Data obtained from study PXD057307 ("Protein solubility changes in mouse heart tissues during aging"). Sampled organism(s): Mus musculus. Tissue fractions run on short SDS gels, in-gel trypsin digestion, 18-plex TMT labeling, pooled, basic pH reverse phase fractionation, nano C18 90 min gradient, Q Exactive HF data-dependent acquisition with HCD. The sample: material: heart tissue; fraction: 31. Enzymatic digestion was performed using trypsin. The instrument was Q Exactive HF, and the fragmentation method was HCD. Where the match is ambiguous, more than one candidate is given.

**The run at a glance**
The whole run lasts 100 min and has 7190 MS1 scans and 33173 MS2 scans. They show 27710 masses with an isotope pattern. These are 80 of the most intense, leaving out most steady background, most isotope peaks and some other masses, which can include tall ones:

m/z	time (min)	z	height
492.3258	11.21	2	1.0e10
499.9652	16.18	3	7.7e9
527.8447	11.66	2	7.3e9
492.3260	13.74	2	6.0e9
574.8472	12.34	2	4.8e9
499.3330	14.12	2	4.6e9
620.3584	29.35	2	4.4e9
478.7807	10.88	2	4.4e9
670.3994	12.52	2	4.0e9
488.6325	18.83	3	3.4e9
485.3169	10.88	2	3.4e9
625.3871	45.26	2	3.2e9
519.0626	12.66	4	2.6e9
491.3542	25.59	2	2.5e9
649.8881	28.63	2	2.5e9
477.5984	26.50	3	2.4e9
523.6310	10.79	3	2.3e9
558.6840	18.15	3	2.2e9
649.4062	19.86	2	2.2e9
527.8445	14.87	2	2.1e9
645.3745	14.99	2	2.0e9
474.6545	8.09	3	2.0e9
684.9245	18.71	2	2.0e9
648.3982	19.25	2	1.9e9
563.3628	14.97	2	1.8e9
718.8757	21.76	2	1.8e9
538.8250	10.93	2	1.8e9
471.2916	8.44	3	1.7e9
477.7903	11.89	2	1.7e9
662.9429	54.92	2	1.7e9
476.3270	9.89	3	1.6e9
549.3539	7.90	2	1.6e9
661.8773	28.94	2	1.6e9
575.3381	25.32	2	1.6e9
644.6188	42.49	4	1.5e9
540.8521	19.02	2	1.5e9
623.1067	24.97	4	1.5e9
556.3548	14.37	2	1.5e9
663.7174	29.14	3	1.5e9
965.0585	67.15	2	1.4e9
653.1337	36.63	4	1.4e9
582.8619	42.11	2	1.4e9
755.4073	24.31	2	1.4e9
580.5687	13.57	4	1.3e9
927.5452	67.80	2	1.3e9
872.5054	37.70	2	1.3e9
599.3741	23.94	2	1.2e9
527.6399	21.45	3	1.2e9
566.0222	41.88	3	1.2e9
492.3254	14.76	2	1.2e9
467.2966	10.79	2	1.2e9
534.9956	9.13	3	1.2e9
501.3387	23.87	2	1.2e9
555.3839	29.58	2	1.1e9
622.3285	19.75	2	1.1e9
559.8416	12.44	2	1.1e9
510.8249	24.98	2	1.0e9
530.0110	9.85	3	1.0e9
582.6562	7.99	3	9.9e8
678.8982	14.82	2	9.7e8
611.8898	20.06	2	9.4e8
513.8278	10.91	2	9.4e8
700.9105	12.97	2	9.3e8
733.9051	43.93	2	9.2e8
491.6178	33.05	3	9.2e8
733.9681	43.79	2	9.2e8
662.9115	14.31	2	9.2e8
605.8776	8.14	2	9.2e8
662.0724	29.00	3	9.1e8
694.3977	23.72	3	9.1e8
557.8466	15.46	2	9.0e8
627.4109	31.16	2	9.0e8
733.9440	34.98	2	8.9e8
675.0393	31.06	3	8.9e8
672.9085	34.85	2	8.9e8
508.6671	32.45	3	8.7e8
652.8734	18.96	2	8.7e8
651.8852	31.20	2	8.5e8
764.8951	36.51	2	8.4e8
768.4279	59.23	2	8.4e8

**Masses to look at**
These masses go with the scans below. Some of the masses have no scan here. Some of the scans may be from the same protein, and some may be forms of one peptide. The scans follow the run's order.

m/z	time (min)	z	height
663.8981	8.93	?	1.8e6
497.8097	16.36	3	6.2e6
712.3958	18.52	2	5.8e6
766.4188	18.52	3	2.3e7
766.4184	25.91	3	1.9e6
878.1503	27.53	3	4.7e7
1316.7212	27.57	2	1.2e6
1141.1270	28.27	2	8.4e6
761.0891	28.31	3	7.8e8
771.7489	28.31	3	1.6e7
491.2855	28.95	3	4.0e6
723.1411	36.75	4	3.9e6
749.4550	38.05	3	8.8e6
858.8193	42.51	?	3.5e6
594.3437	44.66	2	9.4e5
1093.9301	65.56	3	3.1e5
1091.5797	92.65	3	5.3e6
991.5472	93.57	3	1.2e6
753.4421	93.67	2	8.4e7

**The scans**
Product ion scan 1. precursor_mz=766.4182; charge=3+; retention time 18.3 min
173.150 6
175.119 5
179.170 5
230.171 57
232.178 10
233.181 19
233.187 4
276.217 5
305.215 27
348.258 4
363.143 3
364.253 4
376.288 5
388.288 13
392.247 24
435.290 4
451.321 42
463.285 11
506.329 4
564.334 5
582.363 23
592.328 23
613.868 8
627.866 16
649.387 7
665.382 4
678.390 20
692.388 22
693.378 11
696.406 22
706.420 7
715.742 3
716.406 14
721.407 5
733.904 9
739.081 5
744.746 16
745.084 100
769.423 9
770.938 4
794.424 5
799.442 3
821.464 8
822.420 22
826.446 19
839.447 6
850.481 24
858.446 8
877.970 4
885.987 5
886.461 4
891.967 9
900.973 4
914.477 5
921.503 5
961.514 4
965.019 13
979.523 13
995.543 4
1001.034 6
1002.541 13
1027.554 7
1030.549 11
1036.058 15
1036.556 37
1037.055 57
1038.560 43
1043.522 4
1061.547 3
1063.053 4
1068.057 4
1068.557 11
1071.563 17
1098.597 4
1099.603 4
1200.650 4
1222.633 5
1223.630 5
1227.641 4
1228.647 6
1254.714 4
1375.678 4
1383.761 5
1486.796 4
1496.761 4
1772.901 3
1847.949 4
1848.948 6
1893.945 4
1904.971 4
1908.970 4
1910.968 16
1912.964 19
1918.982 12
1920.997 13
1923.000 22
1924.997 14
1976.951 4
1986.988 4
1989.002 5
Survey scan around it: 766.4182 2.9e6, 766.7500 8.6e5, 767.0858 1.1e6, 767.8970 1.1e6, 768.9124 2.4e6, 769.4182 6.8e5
Call: [+304.2071]-SAETEK[+304.2071]EM[+15.9949]ANMK[+304.2071], firm, 99%
From: Myosin-6 (Myh6, Q02566) (or a close relative)
Annotation: 451.321 y1, 582.363 y2, 696.406 y3, 914.477 y5, 1043.522 y6, 392.247 b1, 463.285 b2, 592.328 b3, 693.378 b4, 822.420 b5, 1254.714 b6, 627.866 b6++, 1383.761 b7, 692.388 b7++, 858.446 b10++, 678.390 y3-H2O, 850.481 y5-CH4SO, 979.523 y6-CH4SO, 794.424 y8-NH3++, 364.253 a1, 435.290 a2, 564.334 a3, 665.382 a4, 745.084 p-CH4SO+++, 305.215 cleaved tag

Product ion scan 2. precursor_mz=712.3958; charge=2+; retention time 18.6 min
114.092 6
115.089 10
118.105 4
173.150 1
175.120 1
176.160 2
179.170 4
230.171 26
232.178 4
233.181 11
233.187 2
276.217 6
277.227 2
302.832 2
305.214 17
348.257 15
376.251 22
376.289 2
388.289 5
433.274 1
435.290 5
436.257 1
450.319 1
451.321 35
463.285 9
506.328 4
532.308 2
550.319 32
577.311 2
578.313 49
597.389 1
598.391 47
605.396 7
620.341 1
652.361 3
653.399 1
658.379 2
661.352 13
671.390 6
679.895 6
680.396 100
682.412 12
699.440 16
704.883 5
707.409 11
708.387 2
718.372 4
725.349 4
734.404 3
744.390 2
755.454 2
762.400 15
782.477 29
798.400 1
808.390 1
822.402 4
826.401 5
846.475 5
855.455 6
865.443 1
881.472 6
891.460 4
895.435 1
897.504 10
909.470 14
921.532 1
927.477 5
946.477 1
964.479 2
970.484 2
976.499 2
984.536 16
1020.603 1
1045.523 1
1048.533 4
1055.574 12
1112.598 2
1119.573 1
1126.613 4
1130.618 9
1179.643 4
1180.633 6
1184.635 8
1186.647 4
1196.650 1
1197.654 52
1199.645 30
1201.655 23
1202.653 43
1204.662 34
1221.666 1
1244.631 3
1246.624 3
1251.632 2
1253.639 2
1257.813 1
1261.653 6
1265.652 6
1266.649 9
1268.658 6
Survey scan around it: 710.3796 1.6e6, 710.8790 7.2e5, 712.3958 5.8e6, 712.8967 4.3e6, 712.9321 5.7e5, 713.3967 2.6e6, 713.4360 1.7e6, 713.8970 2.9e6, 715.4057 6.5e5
Call: [+304.2071]-ASDM[+15.9949]TFK[+304.2071], firm, 99%
From: Myosin-6 (Myh6, Q02566)
Annotation: 451.321 y1, 598.391 y2, 699.440 y3, 846.475 y4, 1048.533 y6, 376.251 b1, 463.285 b2, 578.313 b3, 725.349 b4, 826.401 b5, 682.412 y3-NH3, 782.477 y4-CH4SO, 897.504 y5-CH4SO, 984.536 y6-CH4SO, 661.352 b4-CH4SO, 762.400 b5-CH4SO, 808.390 b5-H2O, 909.470 b6-CH4SO, 348.257 a1, 435.290 a2, 550.319 a3, 798.400 a5, 680.396 p-CH4SO++, 305.214 cleaved tag

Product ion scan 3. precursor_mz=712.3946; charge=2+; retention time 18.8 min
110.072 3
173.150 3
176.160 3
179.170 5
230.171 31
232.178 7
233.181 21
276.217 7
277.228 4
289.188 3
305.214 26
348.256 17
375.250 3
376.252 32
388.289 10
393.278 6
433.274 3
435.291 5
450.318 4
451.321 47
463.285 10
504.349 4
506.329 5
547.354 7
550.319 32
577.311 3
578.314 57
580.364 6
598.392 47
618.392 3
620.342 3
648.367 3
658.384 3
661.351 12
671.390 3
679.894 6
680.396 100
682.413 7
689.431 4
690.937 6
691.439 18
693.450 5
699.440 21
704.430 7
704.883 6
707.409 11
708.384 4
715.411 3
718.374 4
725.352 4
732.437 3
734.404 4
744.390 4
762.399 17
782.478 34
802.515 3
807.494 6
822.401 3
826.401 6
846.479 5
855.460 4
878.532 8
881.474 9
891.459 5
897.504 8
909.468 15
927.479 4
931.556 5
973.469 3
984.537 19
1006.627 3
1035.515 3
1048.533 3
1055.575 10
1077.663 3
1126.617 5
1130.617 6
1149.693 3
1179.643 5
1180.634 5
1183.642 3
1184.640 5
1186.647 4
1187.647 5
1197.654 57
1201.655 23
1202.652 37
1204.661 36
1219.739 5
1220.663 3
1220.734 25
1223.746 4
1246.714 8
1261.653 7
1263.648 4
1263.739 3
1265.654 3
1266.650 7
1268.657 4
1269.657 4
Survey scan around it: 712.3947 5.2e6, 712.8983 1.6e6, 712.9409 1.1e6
The same precursor as scan 2 and at about the same time. Shared peaks include that scan's b3, b4, b5, y1, y2, y3, y4 and y6.
Call: [+304.2071]-ASDM[+15.9949]TFK[+304.2071], firm, 99%
From: Myosin-6 (Myh6, Q02566)
Annotation: 451.321 y1, 598.392 y2, 699.440 y3, 846.479 y4, 1048.533 y6, 376.252 b1, 463.285 b2, 578.314 b3, 725.352 b4, 826.401 b5, 973.469 b6, 682.413 y3-NH3, 782.478 y4-CH4SO, 897.504 y5-CH4SO, 984.537 y6-CH4SO, 661.351 b4-CH4SO, 762.399 b5-CH4SO, 909.468 b6-CH4SO, 348.256 a1, 435.291 a2, 550.319 a3, 680.396 p-CH4SO++, 305.214 cleaved tag

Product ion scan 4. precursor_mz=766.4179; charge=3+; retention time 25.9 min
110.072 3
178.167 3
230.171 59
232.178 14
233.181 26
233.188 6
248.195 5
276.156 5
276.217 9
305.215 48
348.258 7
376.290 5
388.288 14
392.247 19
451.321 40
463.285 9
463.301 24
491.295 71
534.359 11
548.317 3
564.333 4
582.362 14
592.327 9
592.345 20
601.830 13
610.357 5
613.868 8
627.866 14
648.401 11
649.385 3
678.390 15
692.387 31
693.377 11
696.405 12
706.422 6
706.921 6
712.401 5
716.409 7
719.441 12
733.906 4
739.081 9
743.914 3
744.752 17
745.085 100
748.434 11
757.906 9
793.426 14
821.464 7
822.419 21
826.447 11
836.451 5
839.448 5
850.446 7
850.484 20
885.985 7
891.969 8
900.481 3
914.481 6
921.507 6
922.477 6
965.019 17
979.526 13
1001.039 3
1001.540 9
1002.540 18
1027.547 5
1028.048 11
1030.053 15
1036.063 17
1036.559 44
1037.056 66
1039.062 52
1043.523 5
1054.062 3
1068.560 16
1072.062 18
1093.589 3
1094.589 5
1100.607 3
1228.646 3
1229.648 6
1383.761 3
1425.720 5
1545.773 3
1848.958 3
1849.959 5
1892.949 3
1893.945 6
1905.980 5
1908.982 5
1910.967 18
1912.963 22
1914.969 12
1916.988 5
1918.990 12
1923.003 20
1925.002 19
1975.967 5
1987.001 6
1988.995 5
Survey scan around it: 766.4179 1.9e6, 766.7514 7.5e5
Same precursor as scan 1, but 8 min later. A modification may sit on another residue here, which would move the fragments between the two sites. The peaks in common include scan 1's b4, b5, b6++, b7, b7++, y1, y5 and y6.
Call: [+304.2071]-SAETEK[+304.2071]EMANM[+15.9949]K[+304.2071], good, 85%; alternatively [+304.2071]-SAETEK[+304.2071]EM[+15.9949]ANMK[+304.2071], speculative, 15%
From: Myosin-6 (Myh6, Q02566) (or a close relative)
Annotation for the first candidate: 451.321 y1, 712.401 y3, 914.481 y5, 1043.523 y6, 392.247 b1, 463.285 b2, 592.327 b3, 693.377 b4, 822.419 b5, 627.866 b6++, 1383.761 b7, 692.387 b7++, 757.906 b8++, 793.426 b9++, 850.446 b10++, 534.359 y2-CH4SO, 648.401 y3-CH4SO, 719.441 y4-CH4SO, 850.484 y5-CH4SO, 979.526 y6-CH4SO, 564.333 a3, 745.085 p-CH4SO+++, 305.215 cleaved tag

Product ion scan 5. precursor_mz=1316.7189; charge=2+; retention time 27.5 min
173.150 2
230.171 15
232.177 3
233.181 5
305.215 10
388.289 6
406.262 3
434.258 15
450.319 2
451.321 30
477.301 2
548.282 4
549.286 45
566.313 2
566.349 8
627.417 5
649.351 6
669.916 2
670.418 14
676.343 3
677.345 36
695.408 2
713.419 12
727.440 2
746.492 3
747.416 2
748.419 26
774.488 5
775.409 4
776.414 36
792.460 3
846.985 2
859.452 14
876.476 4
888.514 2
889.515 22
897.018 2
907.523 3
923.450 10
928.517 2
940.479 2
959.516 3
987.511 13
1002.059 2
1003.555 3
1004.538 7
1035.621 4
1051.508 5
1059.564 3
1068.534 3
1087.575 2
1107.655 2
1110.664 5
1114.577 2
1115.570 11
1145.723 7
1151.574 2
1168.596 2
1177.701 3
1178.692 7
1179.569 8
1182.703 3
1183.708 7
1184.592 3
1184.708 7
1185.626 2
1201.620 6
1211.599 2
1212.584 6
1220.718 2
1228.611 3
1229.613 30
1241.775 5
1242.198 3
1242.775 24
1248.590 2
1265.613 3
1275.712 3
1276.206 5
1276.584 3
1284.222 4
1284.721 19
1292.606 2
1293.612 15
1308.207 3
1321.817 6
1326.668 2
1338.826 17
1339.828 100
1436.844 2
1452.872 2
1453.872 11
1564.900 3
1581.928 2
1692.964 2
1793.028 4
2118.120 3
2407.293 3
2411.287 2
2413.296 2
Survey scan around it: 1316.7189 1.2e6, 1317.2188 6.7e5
Call: [+304.2071]-EDQVM[+15.9949]QQNPPK[+304.2071]FDK[+304.2071], firm, 99%
From: Myosin-6 (Myh6, Q02566) (or a close relative)
Annotation: 451.321 y1, 566.349 y2, 713.419 y3, 1145.723 y4, 1242.775 y5, 1339.828 y6, 1453.872 y7, 727.440 y7++, 1581.928 y8, 434.258 b1, 549.286 b2, 677.345 b3, 776.414 b4, 923.450 b5, 1051.508 b6, 1179.569 b7, 1293.612 b8, 695.408 y3-H2O, 1321.817 y6-H2O, 1436.844 y7-NH3, 1564.900 y8-NH3, 1692.964 y9-NH3, 846.985 y9-NH3++, 1793.028 y10-CH4SO, 859.452 b5-CH4SO, 987.511 b6-CH4SO, 1115.570 b7-CH4SO, 1229.613 b8-CH4SO, 1276.584 b8-NH3, 1326.668 b9-CH4SO, 2118.120 b13-CH4SO, 406.262 a1, 649.351 a3, 748.419 a4, 1151.574 a7, 1265.613 a8, 1284.721 p-CH4SO++, 1308.207 p-NH3++, 627.417 internal PPK[+304.2071], 774.488 internal PPK[+304.2071]F, 792.460 internal PK[+304.2071]FD, 889.515 internal PPK[+304.2071]FD, 305.215 cleaved tag

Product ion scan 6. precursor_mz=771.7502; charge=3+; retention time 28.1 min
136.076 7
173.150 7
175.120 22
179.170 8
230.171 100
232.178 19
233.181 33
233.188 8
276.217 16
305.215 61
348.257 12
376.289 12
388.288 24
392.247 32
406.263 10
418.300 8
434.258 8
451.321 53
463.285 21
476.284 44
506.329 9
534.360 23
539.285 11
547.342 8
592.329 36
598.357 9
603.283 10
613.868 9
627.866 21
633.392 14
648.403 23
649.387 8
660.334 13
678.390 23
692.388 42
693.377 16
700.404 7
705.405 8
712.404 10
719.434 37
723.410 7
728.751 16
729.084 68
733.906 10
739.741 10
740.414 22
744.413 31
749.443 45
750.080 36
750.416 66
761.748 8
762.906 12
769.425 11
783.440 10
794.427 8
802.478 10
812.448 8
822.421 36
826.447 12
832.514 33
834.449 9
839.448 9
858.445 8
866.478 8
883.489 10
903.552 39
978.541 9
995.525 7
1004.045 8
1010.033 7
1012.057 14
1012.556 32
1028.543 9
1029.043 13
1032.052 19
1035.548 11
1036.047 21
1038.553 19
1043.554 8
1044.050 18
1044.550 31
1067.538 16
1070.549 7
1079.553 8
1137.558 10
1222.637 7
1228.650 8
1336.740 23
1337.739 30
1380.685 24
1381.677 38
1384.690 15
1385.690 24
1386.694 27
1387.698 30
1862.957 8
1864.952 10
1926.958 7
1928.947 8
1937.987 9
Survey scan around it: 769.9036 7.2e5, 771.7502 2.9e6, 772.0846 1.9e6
Relative to scan 1, this peptide measures about 16.00 Da heavier. Recurring here: that scan's b2, b3, b4, b5, b6++, b7++, b10++ and y1. Shifted by that mass: that scan's y2 to 598.357, y3 to 712.404.
Call: [+304.2071]-SAETEK[+304.2071]EM[+15.9949]ANM[+15.9949]K[+304.2071], firm, 99%
From: Myosin-6 (Myh6, Q02566) (or a close relative)
Annotation: 451.321 y1, 598.357 y2, 712.404 y3, 783.440 y4, 392.247 b1, 463.285 b2, 592.329 b3, 693.377 b4, 822.421 b5, 627.866 b6++, 692.388 b7++, 858.445 b10++, 534.360 y2-CH4SO, 648.403 y3-CH4SO, 866.478 y5-CH4SO, 995.525 y6-CH4SO, 794.427 a5, 750.416 p-CH4SO+++, 305.215 cleaved tag

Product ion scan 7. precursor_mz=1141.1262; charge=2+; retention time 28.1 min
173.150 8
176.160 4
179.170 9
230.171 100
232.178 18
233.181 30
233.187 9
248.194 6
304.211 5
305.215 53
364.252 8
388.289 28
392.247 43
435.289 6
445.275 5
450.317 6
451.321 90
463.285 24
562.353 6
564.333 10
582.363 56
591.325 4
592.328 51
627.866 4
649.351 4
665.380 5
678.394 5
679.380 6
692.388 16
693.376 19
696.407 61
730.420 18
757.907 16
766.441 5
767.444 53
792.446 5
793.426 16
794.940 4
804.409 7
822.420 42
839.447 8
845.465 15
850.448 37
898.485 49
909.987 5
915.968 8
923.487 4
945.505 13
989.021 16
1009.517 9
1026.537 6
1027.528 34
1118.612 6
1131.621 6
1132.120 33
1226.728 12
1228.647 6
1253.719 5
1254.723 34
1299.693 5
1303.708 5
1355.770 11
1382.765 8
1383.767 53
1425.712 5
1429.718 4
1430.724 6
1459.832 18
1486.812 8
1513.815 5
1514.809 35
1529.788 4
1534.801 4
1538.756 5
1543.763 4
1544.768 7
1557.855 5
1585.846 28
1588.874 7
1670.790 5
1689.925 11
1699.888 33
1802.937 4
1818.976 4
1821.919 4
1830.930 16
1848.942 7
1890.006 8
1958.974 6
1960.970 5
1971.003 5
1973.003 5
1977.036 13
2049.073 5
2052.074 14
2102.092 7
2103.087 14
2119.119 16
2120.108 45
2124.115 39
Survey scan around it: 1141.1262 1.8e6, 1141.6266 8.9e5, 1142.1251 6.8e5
Compared with scan 4, the neutral mass is about 15.99 Da lighter. The peaks in common include that scan's b5, b6++, b7, b7++, b8++, b9++, b10++ and y1. Shifted by that mass: that scan's y3 to 696.407, y5 to 898.485, y6 to 1027.528.
Call: [+304.2071]-SAETEK[+304.2071]EMANMK[+304.2071], firm, 99%
From: Myosin-6 (Myh6, Q02566) (or a close relative)
Annotation: 451.321 y1, 582.363 y2, 696.407 y3, 767.444 y4, 898.485 y5, 1027.528 y6, 1459.832 y7, 730.420 y7++, 1588.874 y8, 794.940 y8++, 1689.925 y9, 845.465 y9++, 1818.976 y10, 909.987 y10++, 1890.006 y11, 945.505 y11++, 392.247 b1, 463.285 b2, 592.328 b3, 693.376 b4, 822.420 b5, 1254.723 b6, 627.866 b6++, 1383.767 b7, 692.388 b7++, 1514.809 b8, 757.907 b8++, 1585.846 b9, 793.426 b9++, 1699.888 b10, 850.448 b10++, 1830.930 b11, 915.968 b11++, 678.394 y3-H2O, 679.380 y3-NH3, 1009.517 y6-H2O, 445.275 b2-H2O, 804.409 b5-H2O, 364.252 a1, 435.289 a2, 564.333 a3, 665.380 a4, 1226.728 a6, 1355.770 a7, 1486.812 a8, 1557.855 a9, 1802.937 a11, 1132.120 p-H2O++, 562.353 internal EK[+304.2071], 792.446 internal ETEK[+304.2071], 305.215 cleaved tag

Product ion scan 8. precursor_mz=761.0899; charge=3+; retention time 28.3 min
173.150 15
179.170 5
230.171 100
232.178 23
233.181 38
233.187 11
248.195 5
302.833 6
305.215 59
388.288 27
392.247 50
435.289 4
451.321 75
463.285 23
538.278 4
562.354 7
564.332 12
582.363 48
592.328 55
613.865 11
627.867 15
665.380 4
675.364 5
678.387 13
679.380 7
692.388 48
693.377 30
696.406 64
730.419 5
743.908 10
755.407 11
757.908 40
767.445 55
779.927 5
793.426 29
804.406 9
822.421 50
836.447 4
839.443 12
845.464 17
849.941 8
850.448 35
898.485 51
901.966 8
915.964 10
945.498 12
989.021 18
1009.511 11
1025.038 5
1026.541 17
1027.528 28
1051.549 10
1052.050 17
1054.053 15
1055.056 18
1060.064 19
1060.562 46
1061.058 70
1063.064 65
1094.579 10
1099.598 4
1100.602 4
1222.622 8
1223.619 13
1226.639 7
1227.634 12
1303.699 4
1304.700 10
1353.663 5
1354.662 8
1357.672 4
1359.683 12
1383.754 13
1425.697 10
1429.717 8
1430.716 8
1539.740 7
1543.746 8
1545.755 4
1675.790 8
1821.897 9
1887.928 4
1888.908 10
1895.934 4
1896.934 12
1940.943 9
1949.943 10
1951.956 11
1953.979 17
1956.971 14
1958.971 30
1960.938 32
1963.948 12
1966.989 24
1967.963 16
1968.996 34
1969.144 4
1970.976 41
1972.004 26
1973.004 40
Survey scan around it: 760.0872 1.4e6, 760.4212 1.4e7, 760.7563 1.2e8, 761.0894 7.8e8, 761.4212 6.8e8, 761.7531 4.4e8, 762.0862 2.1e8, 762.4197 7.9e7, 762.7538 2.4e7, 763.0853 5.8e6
The same neutral mass as scan 7, at another charge and at about the same time. The peaks in common include scan 7's y2, y3, y4, y5, y6, y7++, y9++ and y11++.
Call: [+304.2071]-SAETEK[+304.2071]EMANMK[+304.2071], firm, 99%
From: Myosin-6 (Myh6, Q02566) (or a close relative)
Annotation: 451.321 y1, 582.363 y2, 696.406 y3, 767.445 y4, 898.485 y5, 1027.528 y6, 730.419 y7++, 845.464 y9++, 945.498 y11++, 392.247 b1, 463.285 b2, 592.328 b3, 693.377 b4, 822.421 b5, 627.867 b6++, 692.388 b7++, 757.908 b8++, 793.426 b9++, 850.448 b10++, 915.964 b11++, 679.380 y3-NH3, 1009.511 y6-H2O, 675.364 b4-H2O, 804.406 b5-H2O, 435.289 a2, 564.332 a3, 665.380 a4, 755.407 p-NH3+++, 562.354 internal EK[+304.2071], 305.215 cleaved tag

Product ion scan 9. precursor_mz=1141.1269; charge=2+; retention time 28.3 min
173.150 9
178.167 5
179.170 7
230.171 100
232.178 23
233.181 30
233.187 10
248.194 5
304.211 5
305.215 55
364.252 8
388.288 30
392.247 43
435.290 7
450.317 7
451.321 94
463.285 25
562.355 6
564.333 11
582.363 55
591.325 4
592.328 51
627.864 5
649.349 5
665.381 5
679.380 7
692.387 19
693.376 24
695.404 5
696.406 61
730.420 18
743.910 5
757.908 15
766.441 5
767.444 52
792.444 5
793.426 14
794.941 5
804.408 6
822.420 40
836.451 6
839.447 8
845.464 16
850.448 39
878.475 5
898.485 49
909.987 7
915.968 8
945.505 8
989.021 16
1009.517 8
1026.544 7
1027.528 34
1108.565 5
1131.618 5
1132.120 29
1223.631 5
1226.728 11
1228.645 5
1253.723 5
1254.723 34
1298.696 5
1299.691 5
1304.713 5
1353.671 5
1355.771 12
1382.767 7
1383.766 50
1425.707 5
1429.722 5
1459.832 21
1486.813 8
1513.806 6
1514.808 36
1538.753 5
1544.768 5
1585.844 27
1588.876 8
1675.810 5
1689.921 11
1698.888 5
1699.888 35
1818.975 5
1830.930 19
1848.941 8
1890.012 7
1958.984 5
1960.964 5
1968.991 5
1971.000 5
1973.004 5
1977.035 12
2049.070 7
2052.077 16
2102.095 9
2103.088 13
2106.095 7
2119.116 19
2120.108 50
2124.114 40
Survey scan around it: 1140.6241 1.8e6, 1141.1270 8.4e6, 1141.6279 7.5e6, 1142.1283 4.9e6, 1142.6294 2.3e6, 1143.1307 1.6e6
Same precursor as scan 7 and at about the same time. Recurring here: scan 7's y8, y8++, y9, y9++, y10, y10++, y11 and y11++.
Call: [+304.2071]-SAETEK[+304.2071]EMANMK[+304.2071], firm, 99%
From: Myosin-6 (Myh6, Q02566) (or a close relative)
Annotation: 451.321 y1, 582.363 y2, 696.406 y3, 767.444 y4, 898.485 y5, 1027.528 y6, 1459.832 y7, 730.420 y7++, 1588.876 y8, 794.941 y8++, 1689.921 y9, 845.464 y9++, 1818.975 y10, 909.987 y10++, 1890.012 y11, 945.505 y11++, 392.247 b1, 463.285 b2, 592.328 b3, 693.376 b4, 822.420 b5, 1254.723 b6, 627.864 b6++, 1383.766 b7, 692.387 b7++, 1514.808 b8, 757.908 b8++, 1585.844 b9, 793.426 b9++, 1699.888 b10, 850.448 b10++, 1830.930 b11, 915.968 b11++, 679.380 y3-NH3, 1009.517 y6-H2O, 804.408 b5-H2O, 364.252 a1, 435.290 a2, 564.333 a3, 665.381 a4, 1226.728 a6, 1355.771 a7, 1486.813 a8, 1132.120 p-H2O++, 562.355 internal EK[+304.2071], 792.444 internal ETEK[+304.2071], 305.215 cleaved tag

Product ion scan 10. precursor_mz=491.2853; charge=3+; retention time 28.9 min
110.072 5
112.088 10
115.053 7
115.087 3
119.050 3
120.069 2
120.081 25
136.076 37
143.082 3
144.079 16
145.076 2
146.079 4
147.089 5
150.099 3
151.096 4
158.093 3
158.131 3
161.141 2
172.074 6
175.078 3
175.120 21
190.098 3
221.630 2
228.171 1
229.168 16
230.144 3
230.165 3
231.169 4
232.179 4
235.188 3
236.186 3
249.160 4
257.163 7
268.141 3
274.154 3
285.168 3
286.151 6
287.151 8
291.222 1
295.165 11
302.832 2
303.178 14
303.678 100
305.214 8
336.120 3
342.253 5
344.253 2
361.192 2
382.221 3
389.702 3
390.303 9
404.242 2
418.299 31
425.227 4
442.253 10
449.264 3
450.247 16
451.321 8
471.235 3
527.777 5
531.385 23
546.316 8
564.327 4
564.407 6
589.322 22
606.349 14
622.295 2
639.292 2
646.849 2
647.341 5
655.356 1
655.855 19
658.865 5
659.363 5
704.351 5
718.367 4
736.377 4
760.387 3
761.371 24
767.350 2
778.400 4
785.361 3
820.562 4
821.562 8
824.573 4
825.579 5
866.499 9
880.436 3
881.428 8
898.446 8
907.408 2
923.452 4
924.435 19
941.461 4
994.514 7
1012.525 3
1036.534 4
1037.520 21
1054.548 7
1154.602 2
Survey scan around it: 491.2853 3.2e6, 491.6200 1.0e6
Call: [+304.2071]-ILYGDFRQR, firm, 99%
From: Myosin-6 (Myh6, Q02566) (or a close relative)
Annotation: 175.120 y1, 303.178 y2, 230.144 y3++, 606.349 y4, 303.678 y4++, 361.192 y5++, 778.400 y6, 389.702 y6++, 941.461 y7, 471.235 y7++, 1054.548 y8, 527.777 y8++, 418.299 b1, 531.385 b2, 866.499 b5, 158.093 y1-NH3, 285.168 y2-H2O, 286.151 y2-NH3, 442.253 y3-NH3, 221.630 y3-NH3++, 589.322 y4-NH3, 295.165 y4-NH3++, 704.351 y5-NH3, 760.387 y6-H2O, 761.371 y6-NH3, 923.452 y7-H2O, 924.435 y7-NH3, 1036.534 y8-H2O, 1037.520 y8-NH3, 390.303 a1, 336.120 internal YGD, 112.088 R-NH3 immonium, 120.081 F immonium, 136.076 Y immonium, 305.214 cleaved tag

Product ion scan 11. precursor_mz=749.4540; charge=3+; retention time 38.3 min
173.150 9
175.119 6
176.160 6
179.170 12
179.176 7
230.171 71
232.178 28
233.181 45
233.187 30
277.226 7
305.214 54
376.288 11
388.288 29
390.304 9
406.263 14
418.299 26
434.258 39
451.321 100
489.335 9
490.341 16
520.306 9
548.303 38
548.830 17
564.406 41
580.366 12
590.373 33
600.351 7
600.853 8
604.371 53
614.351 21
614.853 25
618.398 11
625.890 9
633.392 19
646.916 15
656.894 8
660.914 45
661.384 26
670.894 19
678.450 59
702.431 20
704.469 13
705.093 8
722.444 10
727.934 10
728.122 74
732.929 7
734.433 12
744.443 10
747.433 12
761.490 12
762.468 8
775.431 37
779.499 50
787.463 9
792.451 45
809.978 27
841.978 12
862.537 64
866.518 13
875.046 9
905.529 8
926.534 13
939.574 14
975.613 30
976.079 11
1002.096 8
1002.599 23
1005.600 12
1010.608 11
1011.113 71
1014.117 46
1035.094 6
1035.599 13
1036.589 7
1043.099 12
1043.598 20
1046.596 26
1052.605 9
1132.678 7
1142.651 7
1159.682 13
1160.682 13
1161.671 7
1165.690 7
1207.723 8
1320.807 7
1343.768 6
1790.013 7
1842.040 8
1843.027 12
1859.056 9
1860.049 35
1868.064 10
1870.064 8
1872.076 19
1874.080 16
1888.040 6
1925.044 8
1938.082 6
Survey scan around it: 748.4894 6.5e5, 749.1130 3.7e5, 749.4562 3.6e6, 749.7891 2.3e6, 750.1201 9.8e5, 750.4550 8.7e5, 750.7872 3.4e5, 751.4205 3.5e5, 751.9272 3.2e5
Call: [+304.2071]-ENLNK[+304.2071]LM[+15.9949]TNLK[+304.2071], firm, 99%
From: Myosin-6 (Myh6, Q02566) (or a close relative)
Annotation: 451.321 y1, 564.406 y2, 678.450 y3, 779.499 y4, 926.534 y5, 434.258 b1, 548.303 b2, 661.384 b3, 775.431 b4, 1207.723 b5, 604.371 b5++, 1320.807 b6, 660.914 b6++, 734.433 b7++, 841.978 b9++, 761.490 y4-H2O, 762.468 y4-NH3, 862.537 y5-CH4SO, 406.263 a1, 633.392 a3, 747.433 a4, 728.122 p-CH4SO+++, 305.214 cleaved tag

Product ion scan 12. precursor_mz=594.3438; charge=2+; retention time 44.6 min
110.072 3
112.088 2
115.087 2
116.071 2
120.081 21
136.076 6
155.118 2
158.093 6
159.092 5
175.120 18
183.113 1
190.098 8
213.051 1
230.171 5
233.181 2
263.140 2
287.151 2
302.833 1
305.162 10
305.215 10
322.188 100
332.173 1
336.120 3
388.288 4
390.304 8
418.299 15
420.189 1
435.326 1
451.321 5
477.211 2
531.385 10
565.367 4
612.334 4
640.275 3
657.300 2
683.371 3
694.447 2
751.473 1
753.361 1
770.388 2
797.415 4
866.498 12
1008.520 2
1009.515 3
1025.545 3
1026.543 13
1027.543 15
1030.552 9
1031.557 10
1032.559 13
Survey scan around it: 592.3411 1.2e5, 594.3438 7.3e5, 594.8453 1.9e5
Relative to scan 10, this peptide measures about 284.16 Da lighter. Recurring here: that scan's b1, b2, b5 and y1. Shifted by that mass: that scan's y4 to 322.188 (y2 here), y7 to 657.300 (y5 here), y8 to 770.388 (y6 here).
Call: [+304.2071]-ILYGDFR, firm, 99%
From: Myosin-6 (Myh6, Q02566) (or a close relative)
Annotation: 175.120 y1, 322.188 y2, 657.300 y5, 770.388 y6, 418.299 b1, 531.385 b2, 694.447 b3, 751.473 b4, 866.498 b5, 158.093 y1-NH3, 305.162 y2-NH3, 420.189 y3-NH3, 477.211 y4-NH3, 640.275 y5-NH3, 753.361 y6-NH3, 390.304 a1, 336.120 internal YGD, 112.088 R-NH3 immonium, 120.081 F immonium, 136.076 Y immonium, 305.215 cleaved tag

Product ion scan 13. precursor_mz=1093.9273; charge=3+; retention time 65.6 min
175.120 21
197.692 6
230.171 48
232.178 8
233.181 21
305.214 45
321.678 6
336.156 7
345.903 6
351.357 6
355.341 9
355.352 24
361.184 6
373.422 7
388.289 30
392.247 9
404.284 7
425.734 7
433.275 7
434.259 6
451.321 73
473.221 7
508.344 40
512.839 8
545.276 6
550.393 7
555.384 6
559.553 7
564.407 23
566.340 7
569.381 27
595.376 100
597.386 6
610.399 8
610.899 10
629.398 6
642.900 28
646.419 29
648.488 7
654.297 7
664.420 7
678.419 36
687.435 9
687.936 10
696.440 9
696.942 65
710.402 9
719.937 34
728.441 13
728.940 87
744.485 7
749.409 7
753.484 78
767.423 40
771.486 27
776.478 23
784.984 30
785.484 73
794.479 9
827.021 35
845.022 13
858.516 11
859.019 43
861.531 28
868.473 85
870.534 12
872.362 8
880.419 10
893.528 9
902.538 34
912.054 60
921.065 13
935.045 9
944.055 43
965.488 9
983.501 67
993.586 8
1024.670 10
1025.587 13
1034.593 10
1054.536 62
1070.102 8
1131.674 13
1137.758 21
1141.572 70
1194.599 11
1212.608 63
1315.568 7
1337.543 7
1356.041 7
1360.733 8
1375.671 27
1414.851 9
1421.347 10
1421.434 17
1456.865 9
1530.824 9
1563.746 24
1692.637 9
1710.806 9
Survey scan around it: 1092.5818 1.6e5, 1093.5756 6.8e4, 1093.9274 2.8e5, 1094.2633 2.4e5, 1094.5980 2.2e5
Call: [+304.2071]-SSLK[+304.2071]LM[+15.9949]ATLFSTYASADTGDSGK[+304.2071], firm, 99%
From: Myosin-6 (Myh6, Q02566)
Annotation: 451.321 y1, 508.344 y2, 595.376 y3, 710.402 y4, 767.423 y5, 868.473 y6, 983.501 y7, 1054.536 y8, 1141.572 y9, 1212.608 y10, 1375.671 y11, 1563.746 y13, 1710.806 y14, 392.247 b1, 1024.670 b4, 512.839 b4++, 1137.758 b5, 569.381 b5++, 642.900 b6++, 678.419 b7++, 1456.865 b8, 728.940 b8++, 785.484 b9++, 859.019 b10++, 902.538 b11++, 1034.593 b13++, 1070.102 b14++, 749.409 y5-H2O, 425.734 y6-H2O++, 965.488 y7-H2O, 1194.599 y10-H2O, 719.937 b8-H2O++, 776.478 b9-H2O++, 893.528 b11-H2O++, 944.055 b12-H2O++, 1025.587 b13-H2O++, 336.156 internal FST, 305.214 cleaved tag

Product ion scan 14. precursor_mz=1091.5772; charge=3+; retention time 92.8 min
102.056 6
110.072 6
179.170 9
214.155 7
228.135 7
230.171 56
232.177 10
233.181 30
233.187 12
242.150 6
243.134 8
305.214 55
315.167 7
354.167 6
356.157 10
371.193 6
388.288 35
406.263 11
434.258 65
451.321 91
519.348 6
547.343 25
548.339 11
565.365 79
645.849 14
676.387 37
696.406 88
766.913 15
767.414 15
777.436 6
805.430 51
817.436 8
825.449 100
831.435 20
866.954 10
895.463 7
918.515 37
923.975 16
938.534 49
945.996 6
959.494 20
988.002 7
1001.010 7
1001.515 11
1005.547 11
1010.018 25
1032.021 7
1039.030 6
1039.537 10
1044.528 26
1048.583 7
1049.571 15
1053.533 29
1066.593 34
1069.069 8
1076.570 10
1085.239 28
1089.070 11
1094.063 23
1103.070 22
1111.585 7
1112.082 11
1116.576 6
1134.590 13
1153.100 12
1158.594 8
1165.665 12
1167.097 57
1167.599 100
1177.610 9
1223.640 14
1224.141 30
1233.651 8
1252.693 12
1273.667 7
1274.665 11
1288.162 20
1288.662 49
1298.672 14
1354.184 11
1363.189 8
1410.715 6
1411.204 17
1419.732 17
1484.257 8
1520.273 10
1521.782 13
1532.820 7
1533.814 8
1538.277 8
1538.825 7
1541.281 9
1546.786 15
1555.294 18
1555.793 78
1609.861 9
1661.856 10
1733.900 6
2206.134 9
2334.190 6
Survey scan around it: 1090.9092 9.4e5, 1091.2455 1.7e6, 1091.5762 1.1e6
Call: [+304.2071]-ELEEISERLEEASGATSAQIEMNK[+304.2071], good, 90%
From: a variant or close relative of Myosin-6 (Myh6, Q02566)
Annotation: 451.321 y1, 565.365 y2, 696.406 y3, 825.449 y4, 938.534 y5, 1066.593 y6, 434.258 b1, 547.343 b2, 676.387 b3, 805.430 b4, 918.515 b5, 1005.547 b6, 1134.590 b7, 645.849 b8++, 1532.820 b10, 766.913 b10++, 1661.856 b11, 831.435 b11++, 866.954 b12++, 548.339 y2-NH3, 1048.583 y6-H2O, 1049.571 y6-NH3, 1116.576 b7-H2O, 1273.667 b8-NH3, 406.263 a1, 519.348 a2, 777.436 a4, 214.155 internal QI-CO, 242.150 internal QI, 243.134 internal LE, 371.193 internal QIE, 102.056 E immonium, 305.214 cleaved tag, 767.414 b10++ isotope, 1274.665 b8-NH3 isotope, 1533.814 b10 isotope

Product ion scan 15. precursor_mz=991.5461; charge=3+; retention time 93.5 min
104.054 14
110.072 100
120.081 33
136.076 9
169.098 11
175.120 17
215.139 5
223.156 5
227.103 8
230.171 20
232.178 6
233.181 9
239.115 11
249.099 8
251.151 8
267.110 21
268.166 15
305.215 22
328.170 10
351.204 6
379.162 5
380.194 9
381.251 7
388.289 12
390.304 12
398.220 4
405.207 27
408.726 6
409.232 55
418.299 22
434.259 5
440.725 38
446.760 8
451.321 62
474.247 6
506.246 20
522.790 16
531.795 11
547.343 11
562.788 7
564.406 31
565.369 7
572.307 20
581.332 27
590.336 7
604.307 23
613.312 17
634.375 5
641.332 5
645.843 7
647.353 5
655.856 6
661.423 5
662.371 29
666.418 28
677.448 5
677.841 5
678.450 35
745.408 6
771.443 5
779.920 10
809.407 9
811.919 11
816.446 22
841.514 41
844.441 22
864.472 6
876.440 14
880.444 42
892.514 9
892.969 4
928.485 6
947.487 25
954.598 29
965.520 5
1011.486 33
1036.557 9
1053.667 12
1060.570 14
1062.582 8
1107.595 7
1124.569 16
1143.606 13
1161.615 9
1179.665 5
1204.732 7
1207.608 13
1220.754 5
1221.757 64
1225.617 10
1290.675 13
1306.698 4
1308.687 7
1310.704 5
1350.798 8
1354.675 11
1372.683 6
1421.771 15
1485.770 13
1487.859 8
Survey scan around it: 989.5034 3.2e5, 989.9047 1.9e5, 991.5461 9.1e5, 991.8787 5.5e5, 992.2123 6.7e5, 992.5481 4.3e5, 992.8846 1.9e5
Call: [+304.2071]-IEDM[+15.9949]AMLTFLHEPAVLYNLK[+304.2071], firm, 99%
From: Myosin-6 (Myh6, Q02566) (or a close relative)
Annotation: 451.321 y1, 564.406 y2, 678.450 y3, 841.514 y4, 954.598 y5, 1053.667 y6, 1221.757 y8, 1350.798 y9, 1487.859 y10, 418.299 b1, 547.343 b2, 662.371 b3, 809.407 b4, 880.444 b5, 1011.486 b6, 1124.569 b7, 1225.617 b8, 1372.683 b9, 1485.770 b10, 811.919 b11++, 876.440 b12++, 661.423 y3-NH3, 1204.732 y8-NH3, 745.408 b4-CH4SO, 816.446 b5-CH4SO, 947.487 b6-CH4SO, 1060.570 b7-CH4SO, 1161.615 b8-CH4SO, 1207.608 b8-H2O, 1308.687 b9-CH4SO, 1354.675 b9-H2O, 1421.771 b10-CH4SO, 390.304 a1, 634.375 a3, 169.098 internal PA, 215.139 internal LT, 223.156 internal LH-CO, 227.103 internal EP, 239.115 internal HE-CO, 249.099 internal HE-H2O, 251.151 internal LH, 267.110 internal HE, 268.166 internal PAV, 380.194 internal LHE, 381.251 internal PAVL, 398.220 internal FLH, 104.054 M immonium, 110.072 H immonium, 120.081 F immonium, 136.076 Y immonium, 305.215 cleaved tag

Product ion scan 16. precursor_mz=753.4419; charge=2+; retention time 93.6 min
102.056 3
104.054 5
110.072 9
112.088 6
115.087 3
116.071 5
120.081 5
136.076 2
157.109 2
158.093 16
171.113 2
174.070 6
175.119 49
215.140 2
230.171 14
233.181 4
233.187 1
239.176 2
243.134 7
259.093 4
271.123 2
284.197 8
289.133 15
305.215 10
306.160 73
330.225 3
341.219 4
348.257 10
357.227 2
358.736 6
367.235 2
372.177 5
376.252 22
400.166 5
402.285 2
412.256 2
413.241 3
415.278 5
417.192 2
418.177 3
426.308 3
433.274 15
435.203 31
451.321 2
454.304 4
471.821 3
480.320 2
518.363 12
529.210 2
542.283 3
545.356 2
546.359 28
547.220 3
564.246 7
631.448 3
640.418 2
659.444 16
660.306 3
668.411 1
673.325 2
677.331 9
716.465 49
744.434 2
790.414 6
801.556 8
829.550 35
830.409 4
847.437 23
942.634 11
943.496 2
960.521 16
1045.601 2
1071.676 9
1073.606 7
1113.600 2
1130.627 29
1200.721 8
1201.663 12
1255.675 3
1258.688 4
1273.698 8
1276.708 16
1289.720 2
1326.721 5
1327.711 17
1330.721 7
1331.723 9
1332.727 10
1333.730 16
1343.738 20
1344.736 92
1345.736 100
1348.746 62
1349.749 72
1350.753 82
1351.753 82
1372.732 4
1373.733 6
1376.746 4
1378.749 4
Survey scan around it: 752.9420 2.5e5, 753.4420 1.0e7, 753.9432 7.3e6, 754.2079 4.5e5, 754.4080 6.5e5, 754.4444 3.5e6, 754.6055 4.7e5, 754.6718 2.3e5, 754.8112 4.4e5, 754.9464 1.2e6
Call: [+304.2071]-AGLLGLLEEMR, firm, 99%
From: Myosin-6 (Myh6, Q02566) (or a close relative)
Annotation: 175.119 y1, 306.160 y2, 435.203 y3, 564.246 y4, 677.331 y5, 790.414 y6, 847.437 y7, 960.521 y8, 1073.606 y9, 1130.627 y10, 376.252 b1, 433.274 b2, 546.359 b3, 659.444 b4, 716.465 b5, 829.550 b6, 942.634 b7, 1071.676 b8, 1200.721 b9, 157.109 y1-H2O, 158.093 y1-NH3, 289.133 y2-NH3, 417.192 y3-H2O, 418.177 y3-NH3, 547.220 y4-NH3, 660.306 y5-NH3, 830.409 y7-NH3, 943.496 y8-NH3, 1113.600 y10-NH3, 348.257 a1, 518.363 a3, 631.448 a4, 801.556 a6, 744.434 p-H2O++, 284.197 internal GLL, 341.219 internal GLLG, 372.177 internal LEE, 413.241 internal GLLE, 102.056 E immonium, 104.054 M immonium, 112.088 R-NH3 immonium, 305.215 cleaved tag

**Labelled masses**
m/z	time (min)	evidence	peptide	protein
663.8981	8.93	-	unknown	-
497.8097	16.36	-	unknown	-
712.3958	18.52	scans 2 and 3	[+304.2071]-ASDM[+15.9949]TFK[+304.2071]	Myh6
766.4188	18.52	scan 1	[+304.2071]-SAETEK[+304.2071]EM[+15.9949]ANMK[+304.2071]	Myh6 (or a close relative)
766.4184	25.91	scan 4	[+304.2071]-SAETEK[+304.2071]EMANM[+15.9949]K[+304.2071] (site uncertain)	Myh6 (or a close relative)
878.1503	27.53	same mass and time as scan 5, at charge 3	[+304.2071]-EDQVM[+15.9949]QQNPPK[+304.2071]FDK[+304.2071]	Myh6 (or a close relative)
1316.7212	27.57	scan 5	[+304.2071]-EDQVM[+15.9949]QQNPPK[+304.2071]FDK[+304.2071]	Myh6 (or a close relative)
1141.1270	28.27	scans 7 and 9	[+304.2071]-SAETEK[+304.2071]EMANMK[+304.2071]	Myh6 (or a close relative)
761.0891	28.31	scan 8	[+304.2071]-SAETEK[+304.2071]EMANMK[+304.2071]	Myh6 (or a close relative)
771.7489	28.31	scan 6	[+304.2071]-SAETEK[+304.2071]EM[+15.9949]ANM[+15.9949]K[+304.2071]	Myh6 (or a close relative)
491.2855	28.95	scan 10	[+304.2071]-ILYGDFRQR	Myh6 (or a close relative)
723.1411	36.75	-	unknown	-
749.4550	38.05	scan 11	[+304.2071]-ENLNK[+304.2071]LM[+15.9949]TNLK[+304.2071]	Myh6 (or a close relative)
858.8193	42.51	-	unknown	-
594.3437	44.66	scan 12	[+304.2071]-ILYGDFR	Myh6 (or a close relative)
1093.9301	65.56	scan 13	[+304.2071]-SSLK[+304.2071]LM[+15.9949]ATLFSTYASADTGDSGK[+304.2071]	Myh6
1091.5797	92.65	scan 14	[+304.2071]-ELEEISERLEEASGATSAQIEMNK[+304.2071]	a variant or close relative of Myh6
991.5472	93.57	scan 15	[+304.2071]-IEDM[+15.9949]AMLTFLHEPAVLYNLK[+304.2071]	Myh6 (or a close relative)
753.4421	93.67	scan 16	[+304.2071]-AGLLGLLEEMR	Myh6 (or a close relative)

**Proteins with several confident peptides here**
- Scans 1, 2, 3, 4, 5, 6, 7, 8, 9, 10, 11, 12, 13, 14, 15 and 16: 10 peptides of Myosin-6 (Myh6, Q02566) or of its close relatives.